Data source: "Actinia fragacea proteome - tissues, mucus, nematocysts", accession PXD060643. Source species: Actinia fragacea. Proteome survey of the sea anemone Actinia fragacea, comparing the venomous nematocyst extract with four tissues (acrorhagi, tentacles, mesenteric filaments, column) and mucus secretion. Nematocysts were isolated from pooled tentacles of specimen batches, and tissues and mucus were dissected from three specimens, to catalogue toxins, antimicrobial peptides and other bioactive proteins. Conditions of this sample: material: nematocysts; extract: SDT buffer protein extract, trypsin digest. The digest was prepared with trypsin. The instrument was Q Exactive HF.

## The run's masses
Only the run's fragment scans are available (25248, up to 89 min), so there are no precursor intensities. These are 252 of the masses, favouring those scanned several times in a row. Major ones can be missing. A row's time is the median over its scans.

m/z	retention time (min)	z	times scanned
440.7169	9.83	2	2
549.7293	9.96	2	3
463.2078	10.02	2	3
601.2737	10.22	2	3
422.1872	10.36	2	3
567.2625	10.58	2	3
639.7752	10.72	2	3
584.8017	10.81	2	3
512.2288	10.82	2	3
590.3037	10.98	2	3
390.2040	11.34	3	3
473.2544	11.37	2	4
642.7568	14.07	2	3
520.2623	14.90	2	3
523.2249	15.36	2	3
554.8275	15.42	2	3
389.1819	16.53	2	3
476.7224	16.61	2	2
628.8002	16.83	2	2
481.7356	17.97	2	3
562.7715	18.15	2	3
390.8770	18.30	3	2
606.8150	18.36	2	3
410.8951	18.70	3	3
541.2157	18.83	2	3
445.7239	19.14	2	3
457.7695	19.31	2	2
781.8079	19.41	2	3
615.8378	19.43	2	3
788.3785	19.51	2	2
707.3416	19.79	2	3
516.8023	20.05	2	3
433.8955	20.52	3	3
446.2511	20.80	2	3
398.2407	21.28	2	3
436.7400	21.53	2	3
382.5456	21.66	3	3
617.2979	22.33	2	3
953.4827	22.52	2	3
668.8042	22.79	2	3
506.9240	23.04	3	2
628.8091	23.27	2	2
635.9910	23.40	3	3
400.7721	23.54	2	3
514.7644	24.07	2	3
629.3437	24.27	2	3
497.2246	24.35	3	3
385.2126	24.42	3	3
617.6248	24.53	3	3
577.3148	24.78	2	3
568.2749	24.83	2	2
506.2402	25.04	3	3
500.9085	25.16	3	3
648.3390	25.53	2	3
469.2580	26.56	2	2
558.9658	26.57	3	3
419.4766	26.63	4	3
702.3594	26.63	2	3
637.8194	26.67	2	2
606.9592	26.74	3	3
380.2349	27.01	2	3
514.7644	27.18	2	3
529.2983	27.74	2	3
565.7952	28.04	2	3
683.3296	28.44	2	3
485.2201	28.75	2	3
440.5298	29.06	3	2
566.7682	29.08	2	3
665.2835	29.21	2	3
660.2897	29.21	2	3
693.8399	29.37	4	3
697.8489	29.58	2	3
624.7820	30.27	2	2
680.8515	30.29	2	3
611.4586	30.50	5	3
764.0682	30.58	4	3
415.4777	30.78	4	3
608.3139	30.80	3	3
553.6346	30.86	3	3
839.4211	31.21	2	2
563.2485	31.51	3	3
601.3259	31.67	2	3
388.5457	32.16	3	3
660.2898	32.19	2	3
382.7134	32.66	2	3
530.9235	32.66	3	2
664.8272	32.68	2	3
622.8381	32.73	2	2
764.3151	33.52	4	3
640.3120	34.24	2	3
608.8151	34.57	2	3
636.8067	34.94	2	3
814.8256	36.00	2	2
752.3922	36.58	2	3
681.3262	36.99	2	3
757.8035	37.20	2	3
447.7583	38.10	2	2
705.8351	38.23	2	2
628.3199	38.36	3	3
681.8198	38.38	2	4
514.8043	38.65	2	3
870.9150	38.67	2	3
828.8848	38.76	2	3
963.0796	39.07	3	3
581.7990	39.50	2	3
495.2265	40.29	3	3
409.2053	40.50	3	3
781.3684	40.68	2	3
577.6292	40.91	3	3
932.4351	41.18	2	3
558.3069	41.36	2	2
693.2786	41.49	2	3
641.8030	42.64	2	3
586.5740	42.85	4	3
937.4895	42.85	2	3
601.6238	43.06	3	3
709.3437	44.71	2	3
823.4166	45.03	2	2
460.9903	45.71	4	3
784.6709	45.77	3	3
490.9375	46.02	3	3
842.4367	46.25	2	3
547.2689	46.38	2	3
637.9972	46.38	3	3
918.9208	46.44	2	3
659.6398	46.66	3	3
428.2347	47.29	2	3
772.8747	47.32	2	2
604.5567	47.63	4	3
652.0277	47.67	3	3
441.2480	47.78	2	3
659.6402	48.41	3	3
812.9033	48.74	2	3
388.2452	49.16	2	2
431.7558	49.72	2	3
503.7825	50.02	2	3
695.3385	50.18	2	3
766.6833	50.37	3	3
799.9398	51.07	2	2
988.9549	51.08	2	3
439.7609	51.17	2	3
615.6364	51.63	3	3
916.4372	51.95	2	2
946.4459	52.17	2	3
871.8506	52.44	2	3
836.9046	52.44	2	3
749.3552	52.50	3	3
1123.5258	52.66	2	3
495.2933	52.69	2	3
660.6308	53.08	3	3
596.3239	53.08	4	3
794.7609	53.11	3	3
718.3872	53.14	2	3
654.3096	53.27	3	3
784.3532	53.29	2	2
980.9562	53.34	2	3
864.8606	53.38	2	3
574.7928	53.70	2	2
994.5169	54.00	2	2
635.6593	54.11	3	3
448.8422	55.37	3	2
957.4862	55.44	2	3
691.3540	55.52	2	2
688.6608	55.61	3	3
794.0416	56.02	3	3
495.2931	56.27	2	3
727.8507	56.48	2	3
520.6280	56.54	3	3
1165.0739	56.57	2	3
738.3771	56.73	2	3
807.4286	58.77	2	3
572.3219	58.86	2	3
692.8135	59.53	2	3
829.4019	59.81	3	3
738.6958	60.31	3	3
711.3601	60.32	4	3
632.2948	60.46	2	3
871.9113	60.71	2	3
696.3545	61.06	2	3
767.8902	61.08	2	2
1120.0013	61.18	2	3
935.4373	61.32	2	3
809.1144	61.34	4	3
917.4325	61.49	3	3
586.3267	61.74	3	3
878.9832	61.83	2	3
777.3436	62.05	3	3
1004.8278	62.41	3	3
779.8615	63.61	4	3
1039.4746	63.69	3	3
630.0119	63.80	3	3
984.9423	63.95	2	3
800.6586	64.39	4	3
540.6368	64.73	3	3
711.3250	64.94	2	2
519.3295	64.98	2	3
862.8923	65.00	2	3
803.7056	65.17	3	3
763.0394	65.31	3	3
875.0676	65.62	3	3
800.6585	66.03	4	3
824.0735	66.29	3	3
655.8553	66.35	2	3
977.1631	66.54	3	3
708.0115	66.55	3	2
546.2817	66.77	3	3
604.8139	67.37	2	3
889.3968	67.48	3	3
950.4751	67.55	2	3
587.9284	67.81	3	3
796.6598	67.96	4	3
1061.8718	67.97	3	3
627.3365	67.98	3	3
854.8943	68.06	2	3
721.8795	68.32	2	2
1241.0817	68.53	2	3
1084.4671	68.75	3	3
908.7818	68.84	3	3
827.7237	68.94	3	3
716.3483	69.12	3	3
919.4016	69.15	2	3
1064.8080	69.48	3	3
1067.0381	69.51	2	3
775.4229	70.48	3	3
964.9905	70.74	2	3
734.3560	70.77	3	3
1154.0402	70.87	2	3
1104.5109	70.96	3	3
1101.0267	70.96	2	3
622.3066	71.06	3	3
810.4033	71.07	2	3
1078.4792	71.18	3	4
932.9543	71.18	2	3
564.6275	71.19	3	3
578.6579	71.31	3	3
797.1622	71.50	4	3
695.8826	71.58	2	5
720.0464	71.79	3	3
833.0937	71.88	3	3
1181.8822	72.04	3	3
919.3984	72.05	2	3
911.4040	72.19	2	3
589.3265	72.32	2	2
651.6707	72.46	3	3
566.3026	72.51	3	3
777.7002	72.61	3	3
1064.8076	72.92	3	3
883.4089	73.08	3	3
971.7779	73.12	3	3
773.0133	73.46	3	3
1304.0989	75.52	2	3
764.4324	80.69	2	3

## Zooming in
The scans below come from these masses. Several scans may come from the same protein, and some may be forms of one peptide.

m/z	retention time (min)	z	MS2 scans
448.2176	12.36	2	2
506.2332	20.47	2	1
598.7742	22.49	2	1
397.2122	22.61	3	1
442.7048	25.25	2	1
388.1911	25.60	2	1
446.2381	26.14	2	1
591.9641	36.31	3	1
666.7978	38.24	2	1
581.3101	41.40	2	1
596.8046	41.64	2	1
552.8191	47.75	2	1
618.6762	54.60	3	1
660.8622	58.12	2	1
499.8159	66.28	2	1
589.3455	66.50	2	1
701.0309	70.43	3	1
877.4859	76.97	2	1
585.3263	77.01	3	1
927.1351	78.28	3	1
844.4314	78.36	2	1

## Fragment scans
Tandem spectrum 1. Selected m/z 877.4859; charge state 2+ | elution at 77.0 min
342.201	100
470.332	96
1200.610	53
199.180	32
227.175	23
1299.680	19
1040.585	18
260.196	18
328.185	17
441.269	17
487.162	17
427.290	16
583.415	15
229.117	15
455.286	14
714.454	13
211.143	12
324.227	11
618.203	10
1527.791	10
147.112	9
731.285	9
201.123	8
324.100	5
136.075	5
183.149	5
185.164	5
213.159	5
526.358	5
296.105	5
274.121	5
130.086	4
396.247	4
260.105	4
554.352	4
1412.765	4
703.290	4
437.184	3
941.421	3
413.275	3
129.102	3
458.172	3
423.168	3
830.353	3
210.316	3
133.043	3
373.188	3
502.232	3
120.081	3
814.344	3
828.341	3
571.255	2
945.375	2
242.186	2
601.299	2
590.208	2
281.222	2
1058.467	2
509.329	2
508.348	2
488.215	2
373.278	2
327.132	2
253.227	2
Sequences that fit:
1. LLDLVC(+57.02)YYMLPIIK	very strong, 99%
From: Prosaposin-like (LOC116306814, A0A6P8IZZ5, Actinia tenebrosa)
Peak annotations: 129.102 -> y1-18; 130.086 -> y1-17; 133.043 -> imm. C(cam); 136.075 -> imm. Y; 147.112 -> y1; 183.149 -> internal LP-28; 185.164 -> internal LV-28; 199.180 -> a2; 201.123 -> internal LD-28; 211.143 -> internal LP; 213.159 -> internal LV; 227.175 -> b2; 229.117 -> internal LD; 242.186 -> y2-18; 260.105 -> internal VC(+57.02); 260.196 -> y2; 296.105 -> internal C(+57.02)Y-28; 324.100 -> internal C(+57.02)Y; 324.227 -> internal LPI; 327.132 -> internal YY; 328.185 -> internal DLV; 342.201 -> b3; 373.188 -> internal LVC(+57.02); 373.278 -> y3; 423.168 -> internal VC(+57.02)Y; 427.290 -> a4; 441.269 -> internal LDLV; 455.286 -> b4; 458.172 -> internal YYM; 470.332 -> y4; 487.162 -> internal C(+57.02)YY; 488.215 -> internal DLVC(+57.02); 526.358 -> a5; 554.352 -> b5; 571.255 -> internal YYML; 583.415 -> y5; 618.203 -> internal C(+57.02)YYM; 714.454 -> y6; 1040.585 -> y8; 1200.610 -> y9; 1299.680 -> y10; 1412.765 -> y11; 1527.791 -> y12

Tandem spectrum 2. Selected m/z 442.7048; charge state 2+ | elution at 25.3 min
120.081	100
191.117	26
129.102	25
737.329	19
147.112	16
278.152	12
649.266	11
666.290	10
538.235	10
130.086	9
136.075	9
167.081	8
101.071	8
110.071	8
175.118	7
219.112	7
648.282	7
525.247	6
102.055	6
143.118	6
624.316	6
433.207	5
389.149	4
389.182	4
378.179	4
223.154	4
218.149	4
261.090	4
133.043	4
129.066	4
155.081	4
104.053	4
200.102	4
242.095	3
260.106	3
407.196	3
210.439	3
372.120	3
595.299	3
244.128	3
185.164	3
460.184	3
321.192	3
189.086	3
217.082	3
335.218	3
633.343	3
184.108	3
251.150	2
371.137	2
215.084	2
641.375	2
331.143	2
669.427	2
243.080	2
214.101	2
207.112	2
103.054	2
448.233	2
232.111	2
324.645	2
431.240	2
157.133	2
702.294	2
Sequences that fit:
1. FAQMEMK	very strong, 99%
From: Cytochrome P450 3A2-like (LOC116289344, A0A6P8H991, Actinia tenebrosa)
Peak annotations: 101.071 -> imm. Q; 102.055 -> imm. E; 104.053 -> imm. M; 120.081 -> imm. F; 129.102 -> y1-18; 130.086 -> y1-17; 147.112 -> y1; 191.117 -> a2; 200.102 -> internal AQ; 219.112 -> b2; 232.111 -> internal QM-28; 243.080 -> internal ME-18; 260.106 -> internal QM; 261.090 -> internal ME; 278.152 -> y2; 324.645 -> y5-18^2; 331.143 -> internal AQM; 371.137 -> internal QME-18; 389.149 -> internal QME; 389.182 -> y3-18; 407.196 -> y3; 460.184 -> internal AQME; 538.235 -> y4; 648.282 -> y5-18; 649.266 -> y5-17; 666.290 -> y5; 737.329 -> y6

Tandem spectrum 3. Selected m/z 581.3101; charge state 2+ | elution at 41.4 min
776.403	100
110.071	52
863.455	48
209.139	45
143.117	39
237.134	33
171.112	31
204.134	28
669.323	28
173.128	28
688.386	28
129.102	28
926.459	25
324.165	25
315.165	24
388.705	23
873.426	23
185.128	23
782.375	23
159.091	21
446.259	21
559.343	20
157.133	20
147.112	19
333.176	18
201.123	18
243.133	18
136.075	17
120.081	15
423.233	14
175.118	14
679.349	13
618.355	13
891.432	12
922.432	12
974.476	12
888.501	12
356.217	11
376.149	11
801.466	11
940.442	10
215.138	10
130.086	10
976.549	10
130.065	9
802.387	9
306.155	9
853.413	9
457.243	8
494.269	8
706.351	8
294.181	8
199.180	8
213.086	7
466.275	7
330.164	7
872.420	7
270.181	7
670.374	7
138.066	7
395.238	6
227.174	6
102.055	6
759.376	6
Sequences that fit:
1. GLVDPGYNGLR as its M+1 isotope	very strong, 99%
From: Uncharacterized protein LOC116292570 (LOC116292570, A0A6P8HH93, Actinia tenebrosa)
Peak annotations: 136.075 -> imm. Y; 143.117 -> a2; 171.112 -> b2; 175.118 -> y1; 270.181 -> b3; 388.705 -> y7^2; 679.349 -> y6; 759.376 -> y7-17; 776.403 -> y7; 891.432 -> y8

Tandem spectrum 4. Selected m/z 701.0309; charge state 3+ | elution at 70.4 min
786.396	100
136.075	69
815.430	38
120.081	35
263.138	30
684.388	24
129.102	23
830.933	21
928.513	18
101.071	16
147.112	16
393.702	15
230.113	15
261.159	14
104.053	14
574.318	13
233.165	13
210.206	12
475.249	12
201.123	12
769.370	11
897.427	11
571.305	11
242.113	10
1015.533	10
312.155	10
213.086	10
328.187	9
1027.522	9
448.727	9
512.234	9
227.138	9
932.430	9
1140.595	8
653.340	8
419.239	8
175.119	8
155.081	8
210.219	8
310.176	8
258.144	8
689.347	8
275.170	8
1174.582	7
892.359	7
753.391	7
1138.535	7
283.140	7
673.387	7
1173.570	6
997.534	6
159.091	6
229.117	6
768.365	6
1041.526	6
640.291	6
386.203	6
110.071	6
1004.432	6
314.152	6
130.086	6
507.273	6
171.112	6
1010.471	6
Sequences that fit:
1. KDVLDLMLSATQPDVAEQK	very strong, 99%
From: Cytochrome P450 3A2-like (LOC116289344, A0A6P8H991, Actinia tenebrosa)
Peak annotations: 101.071 -> imm. Q; 104.053 -> imm. M; 129.102 -> y1-18; 130.086 -> y1-17; 147.112 -> y1; 171.112 -> internal VA; 201.123 -> internal LS; 213.086 -> internal PD; 229.117 -> internal LD; 230.113 -> internal TQ; 258.144 -> y2-17; 275.170 -> y2; 312.155 -> internal PDV; 328.187 -> internal DVL; 386.203 -> y3-18; 393.702 -> y7^2; 448.727 -> y8-18^2; 475.249 -> y4; 512.234 -> internal PDVAE; 571.305 -> b5; 574.318 -> y5; 640.291 -> internal PDVAEQ; 684.388 -> b6; 689.347 -> y6; 769.370 -> y7-17; 786.396 -> y7; 815.430 -> b7; 897.427 -> y8-17; 928.513 -> b8; 997.534 -> b9-18; 1173.570 -> y11; 1174.582 -> y11 iso1

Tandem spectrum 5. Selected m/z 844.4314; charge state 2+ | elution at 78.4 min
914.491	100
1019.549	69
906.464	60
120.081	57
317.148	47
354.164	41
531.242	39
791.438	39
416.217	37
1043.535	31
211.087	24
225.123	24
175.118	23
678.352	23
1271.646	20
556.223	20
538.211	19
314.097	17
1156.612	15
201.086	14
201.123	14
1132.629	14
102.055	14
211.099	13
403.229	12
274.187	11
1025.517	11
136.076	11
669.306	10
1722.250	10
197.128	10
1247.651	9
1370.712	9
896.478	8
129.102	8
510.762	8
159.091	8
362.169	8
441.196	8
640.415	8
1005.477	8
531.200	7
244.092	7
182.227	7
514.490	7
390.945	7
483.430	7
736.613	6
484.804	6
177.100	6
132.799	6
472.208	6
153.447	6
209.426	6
Sequences that fit:
1. (-17.03)-QIESDILDINEIFR	very strong, 99%
From: Syntaxin-7-like (LOC116295920, A0A6P8HWI9, Actinia tenebrosa)
Peak annotations: 102.055 -> imm. E; 120.081 -> imm. F; 175.118 -> y1; 197.128 -> a2; 225.123 -> b2; 244.092 -> internal NE; 354.164 -> b3; 441.196 -> b4; 538.211 -> b5-18; 556.223 -> b5; 669.306 -> b6; 678.352 -> y5; 791.438 -> y6; 906.464 -> y7; 1019.549 -> y8; 1132.629 -> y9; 1247.651 -> y10

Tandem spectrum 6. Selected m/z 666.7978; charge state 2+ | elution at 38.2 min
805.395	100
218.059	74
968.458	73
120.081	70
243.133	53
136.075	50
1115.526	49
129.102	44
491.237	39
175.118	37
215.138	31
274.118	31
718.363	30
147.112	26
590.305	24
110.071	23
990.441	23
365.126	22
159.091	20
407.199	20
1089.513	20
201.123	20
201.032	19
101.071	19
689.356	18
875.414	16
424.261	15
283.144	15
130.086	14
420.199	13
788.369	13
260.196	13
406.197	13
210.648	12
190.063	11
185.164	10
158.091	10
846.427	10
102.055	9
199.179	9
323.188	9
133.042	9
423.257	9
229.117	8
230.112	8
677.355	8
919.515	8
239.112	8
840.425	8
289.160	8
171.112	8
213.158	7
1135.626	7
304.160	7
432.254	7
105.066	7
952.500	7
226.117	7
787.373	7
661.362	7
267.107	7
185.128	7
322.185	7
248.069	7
Sequences that fit:
1. GC(+57.02)FYSQVAMNR	very strong, 99%
From: Enoyl-CoA hydratase domain-containing protein 3, mitochondrial (LOC116288256, A0A6P8H669, Actinia tenebrosa)
Peak annotations: 101.071 -> imm. Q; 120.081 -> imm. F; 133.042 -> imm. C(cam); 136.075 -> imm. Y; 158.091 -> y1-17; 171.112 -> internal VA; 175.118 -> y1; 190.063 -> a2; 218.059 -> b2; 289.160 -> y2; 365.126 -> b3; 420.199 -> y3; 491.237 -> y4; 590.305 -> y5; 718.363 -> y6; 788.369 -> y7-17; 805.395 -> y7; 968.458 -> y8; 1115.526 -> y9

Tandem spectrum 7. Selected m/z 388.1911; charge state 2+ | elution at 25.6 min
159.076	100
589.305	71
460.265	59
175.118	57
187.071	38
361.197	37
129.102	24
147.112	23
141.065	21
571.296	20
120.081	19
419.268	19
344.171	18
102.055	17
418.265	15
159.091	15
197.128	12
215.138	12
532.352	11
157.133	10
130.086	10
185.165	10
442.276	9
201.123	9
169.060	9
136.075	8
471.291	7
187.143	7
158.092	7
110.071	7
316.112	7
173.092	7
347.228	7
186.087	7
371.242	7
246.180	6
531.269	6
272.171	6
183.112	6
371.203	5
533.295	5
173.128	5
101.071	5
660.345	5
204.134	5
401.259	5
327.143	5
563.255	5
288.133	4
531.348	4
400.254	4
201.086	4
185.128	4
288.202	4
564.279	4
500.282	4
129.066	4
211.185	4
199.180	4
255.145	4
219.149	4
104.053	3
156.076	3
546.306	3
Sequences that fit: no peptide assigned

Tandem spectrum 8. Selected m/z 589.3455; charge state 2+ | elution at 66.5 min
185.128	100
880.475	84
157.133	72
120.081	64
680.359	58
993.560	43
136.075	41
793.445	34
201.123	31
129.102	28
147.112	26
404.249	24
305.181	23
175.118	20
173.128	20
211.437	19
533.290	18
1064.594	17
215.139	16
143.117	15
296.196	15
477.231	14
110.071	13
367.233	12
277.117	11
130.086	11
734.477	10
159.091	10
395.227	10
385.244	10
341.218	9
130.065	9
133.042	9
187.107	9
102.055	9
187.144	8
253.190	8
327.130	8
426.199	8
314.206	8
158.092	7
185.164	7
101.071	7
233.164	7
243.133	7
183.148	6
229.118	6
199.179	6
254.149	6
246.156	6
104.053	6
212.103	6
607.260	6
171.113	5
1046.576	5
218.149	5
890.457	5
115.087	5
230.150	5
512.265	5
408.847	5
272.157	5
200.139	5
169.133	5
Sequences that fit:
1. LALSLFEVSAK	very strong, 99%
From: Uncharacterized protein LOC116308018 (LOC116308018, A0A6P8J2L3, Actinia tenebrosa)
Peak annotations: 102.055 -> imm. E; 120.081 -> imm. F; 129.102 -> y1-18; 130.086 -> y1-17; 147.112 -> y1; 157.133 -> a2; 185.128 -> b2; 187.107 -> internal VS; 200.139 -> y2-18; 201.123 -> y2-17; 218.149 -> y2; 229.118 -> internal EV; 254.149 -> internal ALS-18; 272.157 -> internal ALS; 277.117 -> internal FE; 296.196 -> internal LSL-18; 305.181 -> y3; 314.206 -> internal LSL; 367.233 -> b4-18; 385.244 -> b4; 404.249 -> y4; 477.231 -> internal SLFE; 533.290 -> y5; 680.359 -> y6; 793.445 -> y7; 880.475 -> y8; 993.560 -> y9; 1046.576 -> y10-18; 1064.594 -> y10

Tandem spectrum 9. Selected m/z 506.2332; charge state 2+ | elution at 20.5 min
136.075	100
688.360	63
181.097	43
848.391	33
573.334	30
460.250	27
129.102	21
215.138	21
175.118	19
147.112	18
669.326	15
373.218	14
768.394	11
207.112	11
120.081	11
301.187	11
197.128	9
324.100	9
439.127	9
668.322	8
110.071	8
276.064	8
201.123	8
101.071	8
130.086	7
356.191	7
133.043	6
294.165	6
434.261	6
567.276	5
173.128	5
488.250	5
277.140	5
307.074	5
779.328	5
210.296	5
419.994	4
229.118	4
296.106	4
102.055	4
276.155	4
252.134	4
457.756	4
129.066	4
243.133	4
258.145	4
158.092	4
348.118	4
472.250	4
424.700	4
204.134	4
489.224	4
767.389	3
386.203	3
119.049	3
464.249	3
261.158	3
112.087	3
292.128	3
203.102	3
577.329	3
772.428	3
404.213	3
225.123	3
Sequences that fit:
1. YC(+57.02)DLSPTR	very strong, 99%
From: Basic proline-rich protein-like (LOC116291103, A0A6P8HN50, Actinia tenebrosa)
Peak annotations: 112.087 -> imm. R-17; 133.043 -> imm. C(cam); 136.075 -> imm. Y; 158.092 -> y1-17; 173.128 -> internal LS-28; 175.118 -> y1; 201.123 -> internal LS; 229.118 -> internal DL; 276.064 -> internal C(+57.02)D; 296.106 -> a2; 324.100 -> b2; 356.191 -> y3-17; 373.218 -> y3; 424.700 -> y7^2; 439.127 -> b3; 460.250 -> y4; 573.334 -> y5; 688.360 -> y6; 848.391 -> y7
Probable second peptide in the scan: EIVTYQEK (2+, m/z 505.26): 147.112 -> y1; 243.133 -> b2; 276.155 -> y2; 404.213 -> y3; 567.276 -> y4; 668.322 -> y5; 767.389 -> y6

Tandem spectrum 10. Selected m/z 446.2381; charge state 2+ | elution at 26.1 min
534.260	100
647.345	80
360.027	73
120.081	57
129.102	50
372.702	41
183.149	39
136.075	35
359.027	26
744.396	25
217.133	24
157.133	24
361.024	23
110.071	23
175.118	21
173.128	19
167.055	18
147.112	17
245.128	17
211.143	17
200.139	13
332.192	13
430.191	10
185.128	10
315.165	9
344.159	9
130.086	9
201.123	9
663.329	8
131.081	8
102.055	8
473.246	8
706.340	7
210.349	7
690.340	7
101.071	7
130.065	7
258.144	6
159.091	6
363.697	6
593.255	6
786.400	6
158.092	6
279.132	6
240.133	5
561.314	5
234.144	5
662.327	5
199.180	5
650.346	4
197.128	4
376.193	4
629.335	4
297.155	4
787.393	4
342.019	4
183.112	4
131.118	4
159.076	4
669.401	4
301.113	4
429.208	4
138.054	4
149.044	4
Sequences that fit:
1. FPLSANSR	very strong, 98%
From: Dihydrolipoyl dehydrogenase (LOC116287806, A0A6P8H1U8, Actinia tenebrosa)
Peak annotations: 120.081 -> imm. F; 158.092 -> y1-17; 175.118 -> y1; 217.133 -> a2; 245.128 -> b2; 363.697 -> y7-18^2; 372.702 -> y7^2; 376.193 -> y3; 534.260 -> y5; 629.335 -> y6-18; 647.345 -> y6; 744.396 -> y7

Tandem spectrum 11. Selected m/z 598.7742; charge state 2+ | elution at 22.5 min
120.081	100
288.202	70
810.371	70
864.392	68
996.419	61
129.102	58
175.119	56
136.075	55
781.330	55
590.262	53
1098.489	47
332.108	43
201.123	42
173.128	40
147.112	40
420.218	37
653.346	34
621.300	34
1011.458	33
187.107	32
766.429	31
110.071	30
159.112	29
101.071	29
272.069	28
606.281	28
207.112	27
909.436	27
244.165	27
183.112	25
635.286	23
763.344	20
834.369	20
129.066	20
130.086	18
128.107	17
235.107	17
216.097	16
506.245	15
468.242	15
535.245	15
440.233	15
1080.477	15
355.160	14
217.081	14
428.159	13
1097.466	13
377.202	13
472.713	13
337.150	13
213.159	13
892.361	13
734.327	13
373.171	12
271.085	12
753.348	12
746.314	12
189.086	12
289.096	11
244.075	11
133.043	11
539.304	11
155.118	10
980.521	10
Sequences that fit:
1. VTSQC(+57.02)SMDLR	very strong, 99%
From: Gamma-aminobutyric acid receptor subunit beta (LOC116302028, A0A6P8IJV7, Actinia tenebrosa)
Peak annotations: 101.071 -> imm. Q; 133.043 -> imm. C(cam); 173.128 -> a2; 175.119 -> y1; 183.112 -> b2-18; 201.123 -> b2; 288.202 -> y2; 590.262 -> prec-17^2; 621.300 -> y5; 781.330 -> y6; 892.361 -> y7-17; 996.419 -> y8; 1097.466 -> y9
Probable second peptide in the scan: TDDVINVAGHR (2+, m/z 598.80): 217.081 -> b2; 332.108 -> b3; 440.233 -> y4; 539.304 -> y5; 653.346 -> y6; 766.429 -> y7; 980.521 -> y9

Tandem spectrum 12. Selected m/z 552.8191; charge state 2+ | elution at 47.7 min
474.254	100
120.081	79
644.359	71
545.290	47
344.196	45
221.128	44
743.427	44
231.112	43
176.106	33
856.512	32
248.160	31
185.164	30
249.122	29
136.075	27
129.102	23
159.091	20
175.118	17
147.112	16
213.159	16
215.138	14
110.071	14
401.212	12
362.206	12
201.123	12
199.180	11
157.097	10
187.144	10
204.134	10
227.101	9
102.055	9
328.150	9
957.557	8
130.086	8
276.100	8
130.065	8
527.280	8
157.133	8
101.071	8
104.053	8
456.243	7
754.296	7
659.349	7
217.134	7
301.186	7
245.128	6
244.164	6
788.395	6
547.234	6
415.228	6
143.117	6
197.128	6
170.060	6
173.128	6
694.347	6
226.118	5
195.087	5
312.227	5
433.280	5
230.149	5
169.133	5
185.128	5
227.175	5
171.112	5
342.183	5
Sequences that fit:
1. FTLVVAPETK	very strong, 99%
From: Cytochrome P450 3A2-like (LOC116289344, A0A6P8H991, Actinia tenebrosa)
Peak annotations: 102.055 -> imm. E; 120.081 -> imm. F; 129.102 -> y1-18; 130.086 -> y1-17; 143.117 -> internal VA-28; 147.112 -> y1; 171.112 -> internal VA; 185.164 -> internal LV-28; 187.144 -> internal TL-28; 197.128 -> internal TL-18; 213.159 -> internal LV; 215.138 -> internal TL; 221.128 -> a2; 227.101 -> internal PE; 230.149 -> y2-18; 231.112 -> b2-18; 248.160 -> y2; 249.122 -> b2; 312.227 -> internal LVV; 328.150 -> internal PET; 344.196 -> b3-18; 362.206 -> b3; 456.243 -> y4-18; 474.254 -> y4; 527.280 -> y5-18; 545.290 -> y5; 644.359 -> y6; 743.427 -> y7; 856.512 -> y8; 957.557 -> y9

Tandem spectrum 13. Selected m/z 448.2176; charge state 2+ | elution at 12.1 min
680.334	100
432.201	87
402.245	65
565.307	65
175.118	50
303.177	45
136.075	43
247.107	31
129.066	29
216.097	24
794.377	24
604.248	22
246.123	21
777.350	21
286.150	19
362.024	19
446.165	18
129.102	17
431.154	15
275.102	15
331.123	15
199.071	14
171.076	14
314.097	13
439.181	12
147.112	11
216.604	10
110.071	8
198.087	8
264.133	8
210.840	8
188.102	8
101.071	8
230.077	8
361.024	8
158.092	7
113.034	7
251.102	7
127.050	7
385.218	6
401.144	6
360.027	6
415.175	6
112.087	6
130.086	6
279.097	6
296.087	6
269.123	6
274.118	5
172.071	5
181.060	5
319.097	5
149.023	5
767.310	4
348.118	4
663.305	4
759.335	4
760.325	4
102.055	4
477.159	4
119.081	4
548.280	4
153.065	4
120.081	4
Sequences that fit: none found

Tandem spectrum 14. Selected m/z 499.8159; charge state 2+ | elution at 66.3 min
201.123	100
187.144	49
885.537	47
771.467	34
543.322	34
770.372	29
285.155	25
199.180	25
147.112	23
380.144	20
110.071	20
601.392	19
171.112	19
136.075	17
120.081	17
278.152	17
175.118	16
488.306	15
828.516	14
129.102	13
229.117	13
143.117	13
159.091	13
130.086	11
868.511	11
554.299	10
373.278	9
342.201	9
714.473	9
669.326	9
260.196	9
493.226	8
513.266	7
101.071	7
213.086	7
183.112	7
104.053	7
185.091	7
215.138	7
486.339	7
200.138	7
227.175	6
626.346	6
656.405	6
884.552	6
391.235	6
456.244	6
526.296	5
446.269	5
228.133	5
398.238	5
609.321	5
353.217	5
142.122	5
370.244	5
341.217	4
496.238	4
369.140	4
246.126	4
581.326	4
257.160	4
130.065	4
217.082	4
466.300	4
Sequences that fit:
1. LGNLLDLIK	strong, 85%
2. IGNLIDILK	very weak, 15%
From: Cytochrome P450 3A2-like (LOC116289344, A0A6P8H991, Actinia tenebrosa)
Peak annotations under the best match: 129.102 -> y1-18; 130.086 -> y1-17; 143.117 -> a2; 147.112 -> y1; 171.112 -> b2; 257.160 -> a3; 260.196 -> y2; 285.155 -> b3; 341.217 -> internal NLL; 342.201 -> internal LLD; 370.244 -> a4; 373.278 -> y3; 398.238 -> b4; 456.244 -> internal NLLD; 488.306 -> y4; 601.392 -> y5; 609.321 -> b6-17; 626.346 -> b6; 714.473 -> y6; 828.516 -> y7; 868.511 -> y8-17; 885.537 -> y8

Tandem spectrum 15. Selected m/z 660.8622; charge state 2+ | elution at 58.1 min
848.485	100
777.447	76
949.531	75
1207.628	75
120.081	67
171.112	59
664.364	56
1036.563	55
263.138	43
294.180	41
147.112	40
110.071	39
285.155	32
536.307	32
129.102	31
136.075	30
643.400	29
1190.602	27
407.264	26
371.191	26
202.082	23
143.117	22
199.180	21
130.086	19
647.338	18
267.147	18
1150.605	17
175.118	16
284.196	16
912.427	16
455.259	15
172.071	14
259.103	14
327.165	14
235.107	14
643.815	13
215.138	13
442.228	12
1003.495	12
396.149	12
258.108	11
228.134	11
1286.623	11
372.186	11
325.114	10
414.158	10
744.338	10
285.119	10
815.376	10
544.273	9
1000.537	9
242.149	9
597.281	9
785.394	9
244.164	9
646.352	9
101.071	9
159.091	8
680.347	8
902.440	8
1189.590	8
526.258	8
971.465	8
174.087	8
Sequences that fit:
1. GLNLSTAQELFK	strong, 85%
2. GLNSLTAQELFK	very weak, 10%
From: Alpha-protein kinase 1-like isoform X1 (LOC116308645, A0A6P8J5L3, Actinia tenebrosa)
Peak annotations under the best match: 101.071 -> imm. Q; 120.081 -> imm. F; 129.102 -> y1-18; 130.086 -> y1-17; 143.117 -> a2; 147.112 -> y1; 171.112 -> b2; 267.147 -> b3-18; 285.155 -> b3; 294.180 -> y2; 371.191 -> internal QEL; 407.264 -> y3; 442.228 -> internal AQEL; 536.307 -> y4; 646.352 -> y5-18; 647.338 -> y5-17; 664.364 -> y5; 1036.563 -> y9; 1150.605 -> y10

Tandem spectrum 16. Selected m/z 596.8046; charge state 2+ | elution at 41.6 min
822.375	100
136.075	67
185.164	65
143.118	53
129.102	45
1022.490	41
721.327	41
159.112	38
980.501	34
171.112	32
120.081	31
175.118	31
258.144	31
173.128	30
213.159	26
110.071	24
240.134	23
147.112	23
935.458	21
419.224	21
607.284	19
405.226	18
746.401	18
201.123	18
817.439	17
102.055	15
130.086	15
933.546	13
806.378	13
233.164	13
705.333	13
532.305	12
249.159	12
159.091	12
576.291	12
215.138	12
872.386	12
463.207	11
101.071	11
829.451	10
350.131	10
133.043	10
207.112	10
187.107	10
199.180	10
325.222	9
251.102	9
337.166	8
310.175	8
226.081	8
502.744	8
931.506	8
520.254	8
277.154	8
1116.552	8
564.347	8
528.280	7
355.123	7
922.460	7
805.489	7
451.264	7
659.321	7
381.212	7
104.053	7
Sequences that fit:
1. GLSLTNSDVMR	very strong, 99%
From: Ubiquitin carboxyl-terminal hydrolase (LOC116288747, A0A6P8HFT1, Actinia tenebrosa)
Peak annotations: 104.053 -> imm. M; 143.118 -> a2; 171.112 -> b2; 175.118 -> y1; 240.134 -> b3-18; 258.144 -> b3; 405.226 -> y3; 502.744 -> y9-18^2; 520.254 -> y4; 607.284 -> y5; 721.327 -> y6; 822.375 -> y7; 935.458 -> y8; 1022.490 -> y9

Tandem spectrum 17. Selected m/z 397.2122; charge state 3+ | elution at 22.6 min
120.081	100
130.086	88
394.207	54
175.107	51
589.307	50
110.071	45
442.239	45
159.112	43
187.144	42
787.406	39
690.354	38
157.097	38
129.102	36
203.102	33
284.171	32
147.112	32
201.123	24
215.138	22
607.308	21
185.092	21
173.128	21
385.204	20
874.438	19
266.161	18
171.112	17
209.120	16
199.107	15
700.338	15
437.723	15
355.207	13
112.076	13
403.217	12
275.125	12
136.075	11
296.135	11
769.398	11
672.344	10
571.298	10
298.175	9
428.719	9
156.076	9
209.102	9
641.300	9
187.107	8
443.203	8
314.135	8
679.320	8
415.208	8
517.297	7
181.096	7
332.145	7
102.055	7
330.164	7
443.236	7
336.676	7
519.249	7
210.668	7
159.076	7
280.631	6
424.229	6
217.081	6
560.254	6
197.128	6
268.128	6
Sequences that fit:
1. TTLSPTFSAHK	weak, 50%
2. TTISPTFSAHK	weak, 50%
From: Cytochrome P450 3A2-like (LOC116289344, A0A6P8H991, Actinia tenebrosa)
Peak annotations under the best match: 110.071 -> imm. H; 120.081 -> imm. F; 129.102 -> y1-18; 130.086 -> y1-17; 147.112 -> y1; 159.076 -> internal SA; 171.112 -> internal PT-28; 173.128 -> internal LS-28; 175.107 -> a2; 181.096 -> internal PT-18; 185.092 -> b2-18; 187.144 -> internal TL-28; 197.128 -> internal TL-18; 199.107 -> internal PT; 201.123 -> internal LS; 203.102 -> b2; 209.102 -> internal AH; 215.138 -> internal TL; 266.161 -> y2-18; 284.171 -> y2; 296.135 -> internal SAH; 298.175 -> b3-18; 336.676 -> y6-18^2; 355.207 -> y3; 385.204 -> b4-18; 394.207 -> y7^2; 403.217 -> b4; 424.229 -> y4-18; 428.719 -> y8-18^2; 437.723 -> y8^2; 442.239 -> y4; 443.203 -> internal FSAH; 571.298 -> y5-18; 589.307 -> y5; 641.300 -> internal PTFSAH; 672.344 -> y6-18; 690.354 -> y6; 769.398 -> y7-18; 787.406 -> y7; 874.438 -> y8

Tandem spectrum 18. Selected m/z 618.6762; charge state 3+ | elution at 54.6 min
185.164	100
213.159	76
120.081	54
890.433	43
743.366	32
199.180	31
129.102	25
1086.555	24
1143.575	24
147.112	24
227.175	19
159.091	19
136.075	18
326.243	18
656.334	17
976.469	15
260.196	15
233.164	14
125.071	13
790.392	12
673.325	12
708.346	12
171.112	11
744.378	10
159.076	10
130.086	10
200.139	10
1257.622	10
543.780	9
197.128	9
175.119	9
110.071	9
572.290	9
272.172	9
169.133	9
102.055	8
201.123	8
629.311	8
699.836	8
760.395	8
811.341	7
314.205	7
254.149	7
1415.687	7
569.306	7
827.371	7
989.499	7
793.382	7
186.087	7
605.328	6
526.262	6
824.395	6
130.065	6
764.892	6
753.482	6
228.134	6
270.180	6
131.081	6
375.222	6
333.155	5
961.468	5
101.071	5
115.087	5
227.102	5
Sequences that fit:
1. VIILSANGPVFSSGHDLK	very strong, 99%
From: Enoyl-CoA hydratase domain-containing protein 3, mitochondrial (LOC116288256, A0A6P8H669, Actinia tenebrosa)
Peak annotations: 110.071 -> imm. H; 120.081 -> imm. F; 129.102 -> y1-18; 130.086 -> y1-17; 131.081 -> internal SA-28; 147.112 -> y1; 159.076 -> internal SA; 169.133 -> internal PV-28; 185.164 -> a2; 186.087 -> internal AN; 197.128 -> internal PV; 199.180 -> internal II-28; 201.123 -> internal LS; 213.159 -> b2; 227.175 -> internal II; 254.149 -> internal GPV; 260.196 -> y2; 314.205 -> internal ILS; 326.243 -> b3; 375.222 -> y3; 543.780 -> y10^2; 569.306 -> y5; 572.290 -> y11^2; 629.311 -> y12^2; 656.334 -> y6; 699.836 -> y14-17^2; 708.346 -> y14^2; 743.366 -> y7; 764.892 -> y15^2; 890.433 -> y8; 989.499 -> y9; 1086.555 -> y10; 1143.575 -> y11; 1257.622 -> y12; 1415.687 -> y14

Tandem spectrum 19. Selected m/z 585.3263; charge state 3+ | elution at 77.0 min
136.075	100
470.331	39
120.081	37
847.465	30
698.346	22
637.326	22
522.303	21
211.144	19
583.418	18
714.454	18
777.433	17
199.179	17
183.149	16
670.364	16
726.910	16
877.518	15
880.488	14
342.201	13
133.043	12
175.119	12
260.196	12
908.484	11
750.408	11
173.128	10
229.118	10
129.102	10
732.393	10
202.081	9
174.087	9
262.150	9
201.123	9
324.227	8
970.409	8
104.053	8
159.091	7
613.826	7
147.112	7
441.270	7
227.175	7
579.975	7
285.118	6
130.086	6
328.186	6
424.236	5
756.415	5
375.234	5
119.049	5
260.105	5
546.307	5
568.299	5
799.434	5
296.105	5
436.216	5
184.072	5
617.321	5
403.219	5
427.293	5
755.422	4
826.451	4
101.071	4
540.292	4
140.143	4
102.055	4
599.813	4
Same neutral mass as scan 1, in a different charge state and at about the same time. The peaks in common include scan 1's b2, b3, y1, y2, y4, y5 and y6.
Sequences that fit:
1. LLDLVC(+57.02)YYMLPIIK	very strong, 99%
From: Prosaposin-like (LOC116306814, A0A6P8IZZ5, Actinia tenebrosa)
Peak annotations: 104.053 -> imm. M; 129.102 -> y1-18; 130.086 -> y1-17; 133.043 -> imm. C(cam); 136.075 -> imm. Y; 147.112 -> y1; 199.179 -> a2; 227.175 -> b2; 260.196 -> y2; 324.227 -> internal LPI; 328.186 -> internal DLV; 342.201 -> b3; 441.270 -> internal LDLV; 470.331 -> y4; 583.418 -> y5; 714.454 -> y6; 877.518 -> y7

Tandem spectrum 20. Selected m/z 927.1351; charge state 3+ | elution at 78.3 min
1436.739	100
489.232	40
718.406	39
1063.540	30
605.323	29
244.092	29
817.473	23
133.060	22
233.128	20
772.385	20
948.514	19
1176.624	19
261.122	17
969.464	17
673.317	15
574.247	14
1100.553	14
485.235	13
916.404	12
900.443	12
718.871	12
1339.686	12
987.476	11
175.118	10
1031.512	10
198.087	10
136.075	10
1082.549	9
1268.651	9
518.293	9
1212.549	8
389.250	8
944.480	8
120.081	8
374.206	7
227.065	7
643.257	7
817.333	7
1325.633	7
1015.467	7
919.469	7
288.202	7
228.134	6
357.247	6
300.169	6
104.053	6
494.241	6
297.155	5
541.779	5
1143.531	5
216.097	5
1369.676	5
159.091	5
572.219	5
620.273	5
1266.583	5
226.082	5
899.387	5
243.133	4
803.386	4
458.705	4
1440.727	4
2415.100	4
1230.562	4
Sequences that fit:
1. DQPPSYEVVQSLPYLDMVISETLR	very strong, 99%
From: Cytochrome P450 3A2-like (LOC116289344, A0A6P8H991, Actinia tenebrosa)
Peak annotations: 104.053 -> imm. M; 136.075 -> imm. Y; 175.118 -> y1; 216.097 -> a2; 226.082 -> b2-18; 227.065 -> b2-17; 228.134 -> internal VQ; 233.128 -> internal PY-28; 244.092 -> b2; 261.122 -> internal PY; 288.202 -> y2; 374.206 -> internal LPY; 389.250 -> y3; 489.232 -> internal PYLD; 518.293 -> y4; 574.247 -> internal PPSYE; 605.323 -> y5; 620.273 -> internal PYLDM; 673.317 -> internal PPSYEV; 718.406 -> y6; 718.871 -> y12^2; 817.333 -> b7; 817.473 -> y7; 916.404 -> b8; 948.514 -> y8; 987.476 -> a9; 1015.467 -> b9; 1063.540 -> y9; 1143.531 -> b10; 1176.624 -> y10; 1212.549 -> b11-18; 1230.562 -> b11; 1268.651 -> y22^2; 1325.633 -> b12-18; 1339.686 -> y11; 1436.739 -> y12

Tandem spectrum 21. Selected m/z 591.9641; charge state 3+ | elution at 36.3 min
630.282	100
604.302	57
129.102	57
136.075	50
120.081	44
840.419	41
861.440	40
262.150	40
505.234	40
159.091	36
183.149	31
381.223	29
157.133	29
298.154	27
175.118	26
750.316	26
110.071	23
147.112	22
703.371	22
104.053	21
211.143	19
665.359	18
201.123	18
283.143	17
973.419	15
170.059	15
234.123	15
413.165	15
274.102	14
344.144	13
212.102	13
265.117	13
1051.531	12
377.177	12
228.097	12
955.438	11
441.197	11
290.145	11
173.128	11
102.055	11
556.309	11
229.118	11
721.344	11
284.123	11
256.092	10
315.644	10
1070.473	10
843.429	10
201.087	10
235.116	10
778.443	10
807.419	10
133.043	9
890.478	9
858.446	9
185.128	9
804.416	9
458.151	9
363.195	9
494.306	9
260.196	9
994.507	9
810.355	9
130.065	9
Sequences that fit:
1. WKPGEESVGTVVQDSR	very strong, 99%
From: Ubiquitin carboxyl-terminal hydrolase (LOC116288747, A0A6P8HFT1, Actinia tenebrosa)
Peak annotations: 102.055 -> imm. E; 159.091 -> imm. W; 175.118 -> y1; 262.150 -> y2; 284.123 -> internal PGE; 298.154 -> b2-17; 377.177 -> y3; 413.165 -> internal PGEE; 505.234 -> y4; 604.302 -> y5; 703.371 -> y6; 721.344 -> y14-18^2; 804.416 -> y7; 843.429 -> y8-18; 861.440 -> y8
Probable second peptide in the scan: IDDPLPGADDR (2+, m/z 592.28): 229.118 -> b2; 290.145 -> y2; 344.144 -> b3; 441.197 -> b4; 630.282 -> y6; 840.419 -> y8; 955.438 -> y9; 1070.473 -> y10

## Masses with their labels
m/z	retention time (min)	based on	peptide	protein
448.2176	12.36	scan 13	unknown	-
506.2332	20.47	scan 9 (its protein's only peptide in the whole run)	YC(+57.02)DLSPTR	Basic proline-rich protein-like (A0A6P8HN50) (rests on one peptide)
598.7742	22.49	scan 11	VTSQC(+57.02)SMDLR	Gamma-aminobutyric acid receptor subunit beta (A0A6P8IJV7)
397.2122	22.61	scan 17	TTLSPTFSAHK (I or L uncertain)	Cytochrome P450 3A2-like (A0A6P8H991)
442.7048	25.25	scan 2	FAQMEMK	Cytochrome P450 3A2-like (A0A6P8H991)
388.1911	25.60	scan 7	unknown	-
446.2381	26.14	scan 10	FPLSANSR	Dihydrolipoyl dehydrogenase (A0A6P8H1U8)
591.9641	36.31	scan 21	WKPGEESVGTVVQDSR	Ubiquitin carboxyl-terminal hydrolase (A0A6P8HFT1)
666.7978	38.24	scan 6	GC(+57.02)FYSQVAMNR	Enoyl-CoA hydratase domain-containing protein 3, mitochondrial (A0A6P8H669)
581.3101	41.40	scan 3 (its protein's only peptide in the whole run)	GLVDPGYNGLR as its M+1 isotope	Uncharacterized protein LOC116292570 (A0A6P8HH93) (rests on one peptide)
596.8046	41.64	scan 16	GLSLTNSDVMR	Ubiquitin carboxyl-terminal hydrolase (A0A6P8HFT1)
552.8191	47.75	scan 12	FTLVVAPETK	Cytochrome P450 3A2-like (A0A6P8H991)
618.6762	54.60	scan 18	VIILSANGPVFSSGHDLK	Enoyl-CoA hydratase domain-containing protein 3, mitochondrial (A0A6P8H669)
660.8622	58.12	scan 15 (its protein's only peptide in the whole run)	GLNLSTAQELFK	Alpha-protein kinase 1-like isoform X1 (A0A6P8J5L3) (rests on one peptide)
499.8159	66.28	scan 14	LGNLLDLIK	Cytochrome P450 3A2-like (A0A6P8H991)
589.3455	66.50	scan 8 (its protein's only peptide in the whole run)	LALSLFEVSAK	Uncharacterized protein LOC116308018 (A0A6P8J2L3) (rests on one peptide)
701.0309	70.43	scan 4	KDVLDLMLSATQPDVAEQK	Cytochrome P450 3A2-like (A0A6P8H991)
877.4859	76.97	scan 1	LLDLVC(+57.02)YYMLPIIK	Prosaposin-like (A0A6P8IZZ5)
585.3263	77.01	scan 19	LLDLVC(+57.02)YYMLPIIK	Prosaposin-like (A0A6P8IZZ5)
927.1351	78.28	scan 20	DQPPSYEVVQSLPYLDMVISETLR	Cytochrome P450 3A2-like (A0A6P8H991)
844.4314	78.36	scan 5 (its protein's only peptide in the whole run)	(-17.03)-QIESDILDINEIFR	Syntaxin-7-like (A0A6P8HWI9) (rests on one peptide)

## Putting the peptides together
- Scans 2, 4, 12, 14, 17 and 20: 6 peptides of Cytochrome P450 3A2-like (LOC116289344, A0A6P8H991, Actinia tenebrosa). These scans cover residues 57-65, 145-155, 282-300, 355-378, 460-466 and 476-485 of its 510 residues.
- Scans 6 and 18: 2 peptides of Enoyl-CoA hydratase domain-containing protein 3, mitochondrial (LOC116288256, A0A6P8H669, Actinia tenebrosa). These scans cover residues 81-98 and 241-251 of its 293 residues.
- Scans 16 and 21: 2 peptides of Ubiquitin carboxyl-terminal hydrolase (LOC116288747, A0A6P8HFT1, Actinia tenebrosa). These scans cover residues 57-72 and 126-136 of its 351 residues.